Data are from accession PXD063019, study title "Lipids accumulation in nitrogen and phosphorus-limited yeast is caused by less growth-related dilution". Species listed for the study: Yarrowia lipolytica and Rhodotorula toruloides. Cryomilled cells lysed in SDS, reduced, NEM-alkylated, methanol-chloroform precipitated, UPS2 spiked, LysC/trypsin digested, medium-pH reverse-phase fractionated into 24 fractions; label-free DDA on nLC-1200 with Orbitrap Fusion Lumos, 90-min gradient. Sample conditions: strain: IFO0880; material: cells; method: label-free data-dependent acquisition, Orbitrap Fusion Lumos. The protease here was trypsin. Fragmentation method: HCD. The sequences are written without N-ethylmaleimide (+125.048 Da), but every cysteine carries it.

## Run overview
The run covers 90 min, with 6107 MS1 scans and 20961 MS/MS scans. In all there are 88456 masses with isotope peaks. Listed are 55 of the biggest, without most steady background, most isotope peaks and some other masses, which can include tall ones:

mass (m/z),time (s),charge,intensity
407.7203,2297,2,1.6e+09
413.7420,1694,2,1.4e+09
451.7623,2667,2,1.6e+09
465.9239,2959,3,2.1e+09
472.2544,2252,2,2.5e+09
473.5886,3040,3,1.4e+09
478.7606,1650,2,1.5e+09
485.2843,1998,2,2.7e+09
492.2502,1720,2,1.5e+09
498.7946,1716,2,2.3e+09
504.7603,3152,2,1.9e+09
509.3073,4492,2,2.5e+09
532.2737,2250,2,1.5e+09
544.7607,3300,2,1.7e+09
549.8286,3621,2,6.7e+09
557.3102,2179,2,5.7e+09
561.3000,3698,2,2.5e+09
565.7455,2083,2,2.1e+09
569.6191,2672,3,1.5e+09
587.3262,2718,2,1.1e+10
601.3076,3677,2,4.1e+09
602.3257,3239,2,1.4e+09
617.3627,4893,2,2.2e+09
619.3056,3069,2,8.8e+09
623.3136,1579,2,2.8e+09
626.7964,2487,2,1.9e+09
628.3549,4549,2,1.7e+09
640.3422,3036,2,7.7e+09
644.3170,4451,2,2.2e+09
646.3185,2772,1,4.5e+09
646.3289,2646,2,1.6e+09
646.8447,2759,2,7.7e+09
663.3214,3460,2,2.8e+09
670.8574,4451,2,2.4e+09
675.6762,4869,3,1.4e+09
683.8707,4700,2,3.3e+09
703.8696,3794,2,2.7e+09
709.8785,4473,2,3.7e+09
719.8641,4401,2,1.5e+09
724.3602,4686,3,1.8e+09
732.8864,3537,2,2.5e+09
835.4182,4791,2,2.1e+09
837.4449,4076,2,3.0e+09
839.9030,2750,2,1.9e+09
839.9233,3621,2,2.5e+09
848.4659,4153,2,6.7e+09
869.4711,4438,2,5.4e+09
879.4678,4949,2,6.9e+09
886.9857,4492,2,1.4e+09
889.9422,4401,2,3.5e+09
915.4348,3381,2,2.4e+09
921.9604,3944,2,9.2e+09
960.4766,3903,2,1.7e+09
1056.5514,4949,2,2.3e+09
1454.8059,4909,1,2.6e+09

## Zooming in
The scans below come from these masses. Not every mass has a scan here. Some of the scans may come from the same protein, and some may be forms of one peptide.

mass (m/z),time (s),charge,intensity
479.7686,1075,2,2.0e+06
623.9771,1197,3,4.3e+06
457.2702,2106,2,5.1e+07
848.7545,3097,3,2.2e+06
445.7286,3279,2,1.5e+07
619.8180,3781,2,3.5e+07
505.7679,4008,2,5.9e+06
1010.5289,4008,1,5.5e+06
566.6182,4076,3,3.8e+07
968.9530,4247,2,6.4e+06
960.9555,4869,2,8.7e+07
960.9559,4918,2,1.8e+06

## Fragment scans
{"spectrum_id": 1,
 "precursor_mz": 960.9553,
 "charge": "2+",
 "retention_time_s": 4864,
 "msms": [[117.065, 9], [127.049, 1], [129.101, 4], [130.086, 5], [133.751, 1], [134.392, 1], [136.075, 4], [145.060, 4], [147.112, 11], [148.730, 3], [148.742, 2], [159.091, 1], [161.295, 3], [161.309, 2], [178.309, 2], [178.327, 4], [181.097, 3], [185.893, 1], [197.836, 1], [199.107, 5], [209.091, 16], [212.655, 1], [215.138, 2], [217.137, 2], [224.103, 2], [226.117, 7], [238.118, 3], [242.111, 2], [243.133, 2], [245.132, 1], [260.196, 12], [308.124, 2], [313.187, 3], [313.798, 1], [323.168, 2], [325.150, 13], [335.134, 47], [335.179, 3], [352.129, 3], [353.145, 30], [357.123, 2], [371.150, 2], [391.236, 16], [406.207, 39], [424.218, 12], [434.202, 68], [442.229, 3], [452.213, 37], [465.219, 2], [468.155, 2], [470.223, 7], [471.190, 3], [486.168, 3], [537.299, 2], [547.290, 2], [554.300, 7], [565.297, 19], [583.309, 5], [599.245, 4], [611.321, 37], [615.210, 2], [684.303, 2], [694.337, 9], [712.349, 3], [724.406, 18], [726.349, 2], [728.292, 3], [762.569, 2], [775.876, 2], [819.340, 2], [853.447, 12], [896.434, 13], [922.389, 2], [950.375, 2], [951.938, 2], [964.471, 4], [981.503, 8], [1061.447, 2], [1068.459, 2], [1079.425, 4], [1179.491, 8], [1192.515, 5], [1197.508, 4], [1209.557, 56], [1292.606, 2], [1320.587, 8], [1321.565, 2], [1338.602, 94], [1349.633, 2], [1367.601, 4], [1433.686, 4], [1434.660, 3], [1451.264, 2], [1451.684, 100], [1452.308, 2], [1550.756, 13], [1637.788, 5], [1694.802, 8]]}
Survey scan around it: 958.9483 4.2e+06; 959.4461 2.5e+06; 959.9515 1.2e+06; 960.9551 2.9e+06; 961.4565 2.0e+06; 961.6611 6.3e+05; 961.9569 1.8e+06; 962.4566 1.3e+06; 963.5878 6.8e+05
Fragment annotation:
y1: 147.112
y2: 260.196
y3: 391.236
y4: 554.300
y5: 611.321
y6: 724.406
y7: 853.447
y8: 981.503
y9: 1209.557
y10: 1338.602
y11: 1451.684
y11²⁺: 726.349
y12: 1550.756
y12²⁺: 775.876
y13: 1637.788
y14: 1694.802
y15²⁺: 896.434
b4: 371.150
b5: 470.223
b6: 583.309
b7: 712.349
b9: 1068.459
b10: 1197.508
b12: 1367.601
y1-H2O: 129.101
y1-NH3: 130.086
y8-NH3: 964.471
y10-H2O: 1320.587
y10-NH3: 1321.565
y11-H2O: 1433.686
y11-NH3: 1434.660
b2-H2O: 209.091
b4-H2O: 353.145
b5-H2O: 452.213
b6-H2O: 565.297
b7-H2O: 694.337
b8-H2O: 922.389
b10-H2O: 1179.491
a2: 199.107
a5: 442.229
int. GS-CO: 117.065
int. GS-H2O: 127.049
int. GS: 145.060
int. LE-CO: 215.138
int. MI-CO: 217.137
int. PGS-H2O: 224.103
int. PGS: 242.111
int. LE: 243.133
int. MI: 245.132
int. GYM: 352.129
int. CQ: 357.123
int. LEC: 471.190
int. LECQ: 599.245
int. ECQE: 615.210
immonium Y: 136.075
Shortlist:
1. EPGSVLECQEIGYMIK - confident
From: GrpE protein homolog (FGENESH: predicted gene_6.96, A0A0K3CEG9)

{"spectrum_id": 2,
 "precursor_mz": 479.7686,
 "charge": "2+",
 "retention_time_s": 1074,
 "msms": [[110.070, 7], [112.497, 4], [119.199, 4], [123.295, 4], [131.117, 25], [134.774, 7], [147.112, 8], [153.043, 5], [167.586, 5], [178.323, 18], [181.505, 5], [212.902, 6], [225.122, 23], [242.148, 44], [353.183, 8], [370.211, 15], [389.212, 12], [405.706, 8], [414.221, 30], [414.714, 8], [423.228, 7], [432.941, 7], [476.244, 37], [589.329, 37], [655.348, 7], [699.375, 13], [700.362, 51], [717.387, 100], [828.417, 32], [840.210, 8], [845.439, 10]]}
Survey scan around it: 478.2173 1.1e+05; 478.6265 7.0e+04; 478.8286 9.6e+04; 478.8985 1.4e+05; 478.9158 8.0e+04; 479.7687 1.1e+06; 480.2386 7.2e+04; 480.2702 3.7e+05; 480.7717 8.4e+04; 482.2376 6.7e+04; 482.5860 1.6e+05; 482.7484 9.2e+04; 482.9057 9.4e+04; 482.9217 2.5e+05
Fragment annotation:
y1: 147.112
y4: 389.212
y5: 476.244
y6: 589.329
y7: 717.387
y8: 845.439
y8²⁺: 423.228
b2: 242.148
b3: 370.211
y7-H2O: 699.375
y7-NH3: 700.362
y8-NH3: 828.417
y8-H2O²⁺: 414.221
y8-NH3²⁺: 414.714
b2-NH3: 225.122
b3-NH3: 353.183
Shortlist:
1. LQQLSGGQK - confident
From: Structural maintenance of chromosomes protein (AAT19DRAFT_14182, A0A2T0AAX7)

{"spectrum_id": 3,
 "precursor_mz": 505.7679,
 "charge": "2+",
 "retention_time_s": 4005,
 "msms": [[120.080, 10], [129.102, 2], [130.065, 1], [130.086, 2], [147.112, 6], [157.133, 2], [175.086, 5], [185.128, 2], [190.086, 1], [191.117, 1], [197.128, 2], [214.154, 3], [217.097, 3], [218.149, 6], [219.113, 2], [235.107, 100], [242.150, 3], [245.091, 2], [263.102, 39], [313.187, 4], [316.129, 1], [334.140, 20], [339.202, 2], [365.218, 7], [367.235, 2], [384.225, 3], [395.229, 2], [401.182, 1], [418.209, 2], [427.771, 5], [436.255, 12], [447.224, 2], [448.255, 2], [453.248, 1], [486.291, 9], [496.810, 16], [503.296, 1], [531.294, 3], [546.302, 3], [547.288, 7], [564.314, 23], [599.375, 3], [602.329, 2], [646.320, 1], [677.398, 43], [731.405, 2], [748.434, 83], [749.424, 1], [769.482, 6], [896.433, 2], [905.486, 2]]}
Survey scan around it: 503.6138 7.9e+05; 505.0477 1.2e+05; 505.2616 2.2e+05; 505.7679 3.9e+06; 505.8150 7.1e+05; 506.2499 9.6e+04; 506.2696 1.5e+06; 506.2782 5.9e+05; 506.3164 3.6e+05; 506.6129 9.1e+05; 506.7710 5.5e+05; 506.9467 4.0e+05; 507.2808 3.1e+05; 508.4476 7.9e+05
Fragment annotation:
y1: 147.112
y2: 218.149
y3: 365.218
y4: 436.255
y5: 564.314
y6: 677.398
y6²⁺: 339.202
y7: 748.434
y8²⁺: 448.255
b2: 263.102
b3: 334.140
b4: 447.224
b6: 646.320
y1-H2O: 129.102
y1-NH3: 130.086
y5-NH3: 547.288
y7-NH3: 731.405
b2-H2O: 245.091
b3-H2O: 316.129
a2: 235.107
int. AL-CO: 157.133
int. AL: 185.128
int. FA-CO: 191.117
int. LQ-CO: 214.154
int. FA: 219.113
int. LQ: 242.150
int. ALQ: 313.187
int. ALQA: 384.225
int. QAFA: 418.209
immonium F: 120.080
Shortlist:
1. DFALQAFAK - confident
From: GrpE protein homolog (FGENESH: predicted gene_6.96, A0A0K3CEG9)

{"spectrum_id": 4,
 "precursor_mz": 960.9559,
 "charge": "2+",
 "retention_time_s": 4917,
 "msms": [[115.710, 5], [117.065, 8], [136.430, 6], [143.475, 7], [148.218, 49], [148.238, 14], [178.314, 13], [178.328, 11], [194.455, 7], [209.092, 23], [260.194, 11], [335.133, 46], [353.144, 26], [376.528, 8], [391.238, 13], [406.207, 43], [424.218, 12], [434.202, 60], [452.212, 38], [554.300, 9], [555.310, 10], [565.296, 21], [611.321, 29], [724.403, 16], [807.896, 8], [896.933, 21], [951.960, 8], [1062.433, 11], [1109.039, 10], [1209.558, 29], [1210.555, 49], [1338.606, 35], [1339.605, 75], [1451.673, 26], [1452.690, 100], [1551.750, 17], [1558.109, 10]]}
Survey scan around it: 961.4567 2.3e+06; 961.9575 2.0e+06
Same precursor as scan 1. Shared peaks include scan 1's y2, y3, y4, y5, y6, y9, y10 and y11.
Fragment annotation:
y2: 260.194
y3: 391.238
y4: 554.300
y5: 611.321
y6: 724.403
y9: 1209.558
y10: 1338.606
y11: 1451.673
b2-H2O: 209.092
b4-H2O: 353.144
b5-H2O: 452.212
b6-H2O: 565.296
parent-H2O²⁺: 951.960
Shortlist:
1. EPGSVLECQEIGYMIK - confident
From: GrpE protein homolog (FGENESH: predicted gene_6.96, A0A0K3CEG9)

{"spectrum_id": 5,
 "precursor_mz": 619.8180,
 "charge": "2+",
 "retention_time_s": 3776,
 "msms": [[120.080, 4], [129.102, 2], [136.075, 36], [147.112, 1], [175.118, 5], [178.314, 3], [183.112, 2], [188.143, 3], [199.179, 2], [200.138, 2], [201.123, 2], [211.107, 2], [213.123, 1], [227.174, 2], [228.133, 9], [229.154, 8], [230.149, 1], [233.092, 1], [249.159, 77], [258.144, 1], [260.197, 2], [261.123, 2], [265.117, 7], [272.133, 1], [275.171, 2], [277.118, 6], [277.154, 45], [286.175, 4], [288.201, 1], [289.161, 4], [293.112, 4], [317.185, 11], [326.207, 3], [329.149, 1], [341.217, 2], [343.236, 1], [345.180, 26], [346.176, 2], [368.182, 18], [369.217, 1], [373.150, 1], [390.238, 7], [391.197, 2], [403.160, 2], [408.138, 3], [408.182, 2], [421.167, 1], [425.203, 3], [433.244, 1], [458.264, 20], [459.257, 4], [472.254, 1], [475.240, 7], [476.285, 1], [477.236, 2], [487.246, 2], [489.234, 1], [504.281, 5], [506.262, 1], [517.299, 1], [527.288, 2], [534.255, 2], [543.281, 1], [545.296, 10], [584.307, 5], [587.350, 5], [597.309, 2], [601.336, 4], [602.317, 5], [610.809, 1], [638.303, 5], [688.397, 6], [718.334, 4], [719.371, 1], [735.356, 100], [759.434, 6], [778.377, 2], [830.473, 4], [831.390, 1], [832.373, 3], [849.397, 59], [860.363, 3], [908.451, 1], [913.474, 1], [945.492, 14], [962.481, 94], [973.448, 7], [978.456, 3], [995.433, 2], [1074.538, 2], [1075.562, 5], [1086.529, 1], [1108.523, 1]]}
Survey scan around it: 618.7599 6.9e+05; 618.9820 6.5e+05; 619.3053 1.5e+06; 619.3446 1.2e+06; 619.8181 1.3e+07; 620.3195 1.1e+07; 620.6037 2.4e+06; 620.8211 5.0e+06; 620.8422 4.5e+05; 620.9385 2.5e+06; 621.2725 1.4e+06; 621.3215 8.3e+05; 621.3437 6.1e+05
Fragment annotation:
y1: 175.118
y2: 289.161
y3: 475.240
y4: 638.303
y5: 735.356
y5²⁺: 368.182
y6: 849.397
y6²⁺: 425.203
y7: 962.481
y8: 1075.562
b2: 277.154
b3: 390.238
b4: 504.281
b5: 601.336
y2-NH3: 272.133
y5-NH3: 718.334
y6-NH3: 832.373
b5-NH3: 584.307
a2: 249.159
a4: 476.285
parent-H2O²⁺: 610.809
int. IL-CO: 199.179
int. LN-CO: 200.138
int. IL: 227.174
int. LN: 228.133
int. PY: 261.123
int. ILN: 341.217
immonium Y: 136.075
Shortlist:
1. YILNPYWNR - confident
From: Cholinephosphotransferase (Rt10032_c02g0847, A0A511K921)
Probably co-isolated: YEDAASALEIR [z=2] - y2 288.201, b2 293.112, b3 408.138, y6 688.397, y7 759.434, y8 830.473, y9 945.492, y10 1074.538

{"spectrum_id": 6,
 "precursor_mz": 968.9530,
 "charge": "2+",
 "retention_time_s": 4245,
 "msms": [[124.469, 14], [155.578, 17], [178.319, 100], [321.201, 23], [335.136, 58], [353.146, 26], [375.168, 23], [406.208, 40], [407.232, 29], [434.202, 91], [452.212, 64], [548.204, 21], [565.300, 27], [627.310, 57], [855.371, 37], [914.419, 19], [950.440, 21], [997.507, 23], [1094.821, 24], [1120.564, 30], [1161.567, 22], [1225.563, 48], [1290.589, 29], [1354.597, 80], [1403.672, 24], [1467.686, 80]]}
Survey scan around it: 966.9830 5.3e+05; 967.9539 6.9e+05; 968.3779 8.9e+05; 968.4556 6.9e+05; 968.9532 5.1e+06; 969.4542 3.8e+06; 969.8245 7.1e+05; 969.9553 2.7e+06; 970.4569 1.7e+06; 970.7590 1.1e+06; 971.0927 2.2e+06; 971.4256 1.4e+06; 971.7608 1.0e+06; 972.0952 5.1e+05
Relative to scan 4, this peptide measures about 15.99 Da heavier. Moved by the same mass: scan 4's y3 to 407.232, y5 to 627.310, y9 to 1225.563, y10 to 1354.597, y11 to 1467.686.
Fragment annotation:
y3: 407.232
y5: 627.310
y8: 997.507
y9: 1225.563
y10: 1354.597
y11: 1467.686
y9-CH4SO: 1161.567
b4-H2O: 353.146
b5-H2O: 452.212
b6-H2O: 565.300
Shortlist:
1. EPGSVLECQEIGYM[Oxidation]IK - probable
From: GrpE protein homolog (FGENESH: predicted gene_6.96, A0A0K3CEG9)

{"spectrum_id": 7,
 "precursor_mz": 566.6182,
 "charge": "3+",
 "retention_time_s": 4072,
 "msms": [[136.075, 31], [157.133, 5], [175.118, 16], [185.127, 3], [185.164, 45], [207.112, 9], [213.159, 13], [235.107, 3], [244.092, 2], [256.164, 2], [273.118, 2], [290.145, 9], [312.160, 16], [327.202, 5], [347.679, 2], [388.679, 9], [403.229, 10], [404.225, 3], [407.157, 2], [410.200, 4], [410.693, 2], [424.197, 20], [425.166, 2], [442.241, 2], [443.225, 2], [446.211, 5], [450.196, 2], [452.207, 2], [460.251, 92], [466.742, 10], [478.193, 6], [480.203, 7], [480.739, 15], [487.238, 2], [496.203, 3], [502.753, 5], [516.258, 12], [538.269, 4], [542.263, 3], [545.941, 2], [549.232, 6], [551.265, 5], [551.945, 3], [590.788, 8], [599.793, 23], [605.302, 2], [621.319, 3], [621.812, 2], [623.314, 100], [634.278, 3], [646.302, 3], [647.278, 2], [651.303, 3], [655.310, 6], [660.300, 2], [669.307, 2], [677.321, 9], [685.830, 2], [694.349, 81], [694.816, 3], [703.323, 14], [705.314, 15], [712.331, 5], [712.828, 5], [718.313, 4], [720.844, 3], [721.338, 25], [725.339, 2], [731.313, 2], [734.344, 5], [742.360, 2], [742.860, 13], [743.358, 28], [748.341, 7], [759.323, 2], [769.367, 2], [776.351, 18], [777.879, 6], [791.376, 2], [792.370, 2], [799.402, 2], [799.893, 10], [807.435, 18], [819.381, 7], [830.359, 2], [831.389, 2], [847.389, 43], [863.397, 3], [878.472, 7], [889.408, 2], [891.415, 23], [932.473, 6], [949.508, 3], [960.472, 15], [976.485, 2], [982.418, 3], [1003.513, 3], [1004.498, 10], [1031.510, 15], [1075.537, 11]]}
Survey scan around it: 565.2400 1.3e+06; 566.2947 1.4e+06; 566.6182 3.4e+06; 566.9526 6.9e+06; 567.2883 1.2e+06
Fragment annotation: no ion series assigned
Shortlist: unidentified

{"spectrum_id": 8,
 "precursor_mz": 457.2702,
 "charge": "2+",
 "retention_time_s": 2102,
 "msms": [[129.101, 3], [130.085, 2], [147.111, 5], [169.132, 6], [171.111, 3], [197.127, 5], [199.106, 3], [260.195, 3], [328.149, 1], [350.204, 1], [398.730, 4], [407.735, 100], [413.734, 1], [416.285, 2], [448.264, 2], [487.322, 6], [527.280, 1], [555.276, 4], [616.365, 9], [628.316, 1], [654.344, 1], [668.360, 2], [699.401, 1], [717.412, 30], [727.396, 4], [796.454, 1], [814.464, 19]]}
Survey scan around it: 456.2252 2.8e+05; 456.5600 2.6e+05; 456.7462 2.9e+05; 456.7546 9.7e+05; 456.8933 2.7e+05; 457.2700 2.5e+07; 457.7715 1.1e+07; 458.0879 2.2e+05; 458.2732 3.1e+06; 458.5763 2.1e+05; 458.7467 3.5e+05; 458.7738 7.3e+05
Fragment annotation:
y1: 147.111
y2: 260.195
y4: 416.285
y5: 487.322
y6: 616.365
y7: 717.412
y8: 814.464
y8²⁺: 407.735
b2: 197.127
b6: 555.276
b7: 654.344
y1-H2O: 129.101
y1-NH3: 130.085
y7-H2O: 699.401
y7-H2O²⁺: 350.204
y8-H2O: 796.454
y8-H2O²⁺: 398.730
a2: 169.132
a6: 527.280
parent-H2O²⁺: 448.264
int. PT-CO: 171.111
int. PT: 199.106
int. PTE: 328.149
Shortlist:
1. VPTEAGVLK - confident
From: Cholinephosphotransferase (Rt10032_c02g0847, A0A511K921)

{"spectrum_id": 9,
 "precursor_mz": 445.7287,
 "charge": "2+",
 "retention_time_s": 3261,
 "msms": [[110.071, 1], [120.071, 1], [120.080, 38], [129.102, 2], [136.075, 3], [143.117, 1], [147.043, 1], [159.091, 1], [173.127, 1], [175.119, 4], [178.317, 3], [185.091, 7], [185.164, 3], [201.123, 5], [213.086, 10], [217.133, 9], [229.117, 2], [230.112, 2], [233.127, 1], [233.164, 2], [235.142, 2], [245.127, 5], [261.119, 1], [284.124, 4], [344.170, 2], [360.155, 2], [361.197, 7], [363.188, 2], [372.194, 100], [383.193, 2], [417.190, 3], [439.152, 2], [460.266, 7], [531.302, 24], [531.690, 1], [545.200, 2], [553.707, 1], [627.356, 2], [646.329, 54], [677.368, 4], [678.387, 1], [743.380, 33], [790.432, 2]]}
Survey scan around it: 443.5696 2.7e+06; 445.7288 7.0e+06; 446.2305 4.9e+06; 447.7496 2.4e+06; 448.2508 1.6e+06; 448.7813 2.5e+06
Fragment annotation:
y1: 175.119
y2: 361.197
y3: 460.266
y4: 531.302
y5: 646.329
y6: 743.380
y6²⁺: 372.194
b2: 245.127
b3: 360.155
y2-NH3: 344.170
y6-H2O²⁺: 363.188
a2: 217.133
int. PD-CO: 185.091
int. PD: 213.086
int. PDA: 284.124
int. PDAV: 383.193
immonium F: 120.080
immonium W: 159.091
Shortlist:
1. FPDAVWR - confident
From: RHTO0S04e03180g1_1 (RHTO0S_04e03180g, A0A061ANW5)

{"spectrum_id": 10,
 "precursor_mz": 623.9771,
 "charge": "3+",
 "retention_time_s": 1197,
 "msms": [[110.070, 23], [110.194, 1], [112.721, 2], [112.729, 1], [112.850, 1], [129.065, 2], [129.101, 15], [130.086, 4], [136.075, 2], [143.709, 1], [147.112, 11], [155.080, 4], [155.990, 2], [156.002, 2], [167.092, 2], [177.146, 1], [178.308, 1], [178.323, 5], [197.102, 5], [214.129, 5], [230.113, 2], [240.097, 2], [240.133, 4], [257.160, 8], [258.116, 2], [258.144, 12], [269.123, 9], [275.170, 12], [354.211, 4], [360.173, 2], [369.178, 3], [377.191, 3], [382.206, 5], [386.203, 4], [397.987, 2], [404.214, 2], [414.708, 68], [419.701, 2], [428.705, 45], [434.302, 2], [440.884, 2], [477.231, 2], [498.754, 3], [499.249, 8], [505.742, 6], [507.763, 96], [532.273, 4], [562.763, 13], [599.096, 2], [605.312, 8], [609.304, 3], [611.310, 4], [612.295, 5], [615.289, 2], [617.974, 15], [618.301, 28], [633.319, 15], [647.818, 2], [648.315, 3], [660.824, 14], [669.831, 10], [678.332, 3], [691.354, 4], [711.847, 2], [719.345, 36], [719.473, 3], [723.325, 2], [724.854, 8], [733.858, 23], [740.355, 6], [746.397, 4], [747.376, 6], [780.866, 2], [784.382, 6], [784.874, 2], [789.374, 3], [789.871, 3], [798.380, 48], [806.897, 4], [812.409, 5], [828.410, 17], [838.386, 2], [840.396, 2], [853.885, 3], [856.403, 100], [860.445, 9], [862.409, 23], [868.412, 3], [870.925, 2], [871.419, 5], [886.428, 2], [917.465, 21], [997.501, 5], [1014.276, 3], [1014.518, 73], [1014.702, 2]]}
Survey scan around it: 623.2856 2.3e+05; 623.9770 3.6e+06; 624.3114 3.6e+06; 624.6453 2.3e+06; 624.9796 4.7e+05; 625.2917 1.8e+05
Fragment annotation:
y1: 147.112
y2: 275.170
y3: 404.214
y4: 532.273
y5: 633.319
y6: 746.397
y7: 860.445
y8: 917.465
y9: 1014.518
y9²⁺: 507.763
y12²⁺: 648.315
y14²⁺: 747.376
b2: 214.129
b3: 377.191
b7: 719.345
b7²⁺: 360.173
b8: 856.403
b8²⁺: 428.705
b9²⁺: 477.231
b10²⁺: 505.742
b11²⁺: 562.763
b13²⁺: 669.831
b14²⁺: 733.858
b15²⁺: 798.380
b16²⁺: 862.409
y1-H2O: 129.101
y1-NH3: 130.086
y2-H2O: 257.160
y2-NH3: 258.144
y3-H2O: 386.203
y9-H2O²⁺: 498.754
y9-NH3²⁺: 499.249
b2-NH3: 197.102
b8-H2O: 838.386
b8-H2O²⁺: 419.701
b13-H2O²⁺: 660.824
b14-H2O²⁺: 724.854
b15-H2O²⁺: 789.374
b15-NH3²⁺: 789.871
a7: 691.354
a8: 828.410
parent-H2O³⁺: 617.974
parent-NH3³⁺: 618.301
int. PG: 155.080
int. TQ: 230.113
int. PGN: 269.123
int. PGNL: 382.206
int. PGNLTQ: 611.310
immonium H: 110.070
immonium Y: 136.075
Shortlist:
1. GRYPTSGHPGNLTQEQK - confident
From: Sec14-like protein (Rt10032_c07g3282, A0A511KH67)

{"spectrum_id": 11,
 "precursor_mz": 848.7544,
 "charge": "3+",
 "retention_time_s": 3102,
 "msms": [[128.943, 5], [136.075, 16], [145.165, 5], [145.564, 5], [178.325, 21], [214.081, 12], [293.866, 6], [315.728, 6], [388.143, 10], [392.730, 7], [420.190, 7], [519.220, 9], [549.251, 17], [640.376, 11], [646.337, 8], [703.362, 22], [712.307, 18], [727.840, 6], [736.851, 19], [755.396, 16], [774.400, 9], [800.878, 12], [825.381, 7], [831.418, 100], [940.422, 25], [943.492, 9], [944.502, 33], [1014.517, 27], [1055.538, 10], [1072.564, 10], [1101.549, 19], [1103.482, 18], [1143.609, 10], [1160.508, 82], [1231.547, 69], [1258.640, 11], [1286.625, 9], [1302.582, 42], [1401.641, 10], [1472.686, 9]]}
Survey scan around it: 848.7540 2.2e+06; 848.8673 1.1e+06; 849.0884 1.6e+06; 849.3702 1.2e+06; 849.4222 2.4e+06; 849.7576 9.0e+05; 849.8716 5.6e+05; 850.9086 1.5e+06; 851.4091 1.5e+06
Fragment annotation:
y6: 646.337
y7: 703.362
y8: 774.400
y9: 831.418
y10: 944.502
y11: 1072.564
y12: 1143.609
y13: 1258.640
b6: 640.376
b7: 755.396
b9: 943.492
b10: 1014.517
b11: 1101.549
b13: 1286.625
b14: 1401.641
b15: 1472.686
b15²⁺: 736.851
b16²⁺: 800.878
y11-NH3: 1055.538
b15-H2O²⁺: 727.840
int. SGQD: 388.143
Shortlist:
1. ARIDALDSTASGQDAQIGAGGAEELK - confident
From: Structural maintenance of chromosomes protein (AAT19DRAFT_14182, A0A2T0AAX7)

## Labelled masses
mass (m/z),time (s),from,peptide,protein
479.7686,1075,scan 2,LQQLSGGQK,Structural maintenance of chromosomes protein (A0A2T0AAX7)
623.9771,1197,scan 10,GRYPTSGHPGNLTQEQK,Sec14-like protein (A0A511KH67)
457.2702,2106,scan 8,VPTEAGVLK,Cholinephosphotransferase (A0A511K921)
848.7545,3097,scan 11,ARIDALDSTASGQDAQIGAGGAEELK,Structural maintenance of chromosomes protein (A0A2T0AAX7)
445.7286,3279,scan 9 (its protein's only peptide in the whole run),FPDAVWR,RHTO0S04e03180g1_1 (A0A061ANW5) (rests on one peptide)
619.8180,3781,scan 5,YILNPYWNR,Cholinephosphotransferase (A0A511K921)
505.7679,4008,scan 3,DFALQAFAK,GrpE protein homolog (A0A0K3CEG9)
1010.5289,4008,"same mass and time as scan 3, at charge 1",DFALQAFAK,GrpE protein homolog (A0A0K3CEG9)
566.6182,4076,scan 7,unknown,-
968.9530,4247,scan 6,EPGSVLECQEIGYM[Oxidation]IK,GrpE protein homolog (A0A0K3CEG9)
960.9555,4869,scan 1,EPGSVLECQEIGYMIK,GrpE protein homolog (A0A0K3CEG9)
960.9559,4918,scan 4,EPGSVLECQEIGYMIK,GrpE protein homolog (A0A0K3CEG9)

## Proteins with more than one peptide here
- Scans 1, 3, 4 and 6: 2 peptides of GrpE protein homolog (FGENESH: predicted gene_6.96, A0A0K3CEG9). These scans cover residues 124-132 and 215-230 of its 246 residues.
- Scans 2 and 11: 2 peptides of Structural maintenance of chromosomes protein (AAT19DRAFT_14182, A0A2T0AAX7). These scans cover residues 873-898 and 1139-1147 of its 1246 residues.
- Scans 5 and 8: 2 peptides of Cholinephosphotransferase (Rt10032_c02g0847, A0A511K921). These scans cover residues 29-37 and 487-495 of its 500 residues.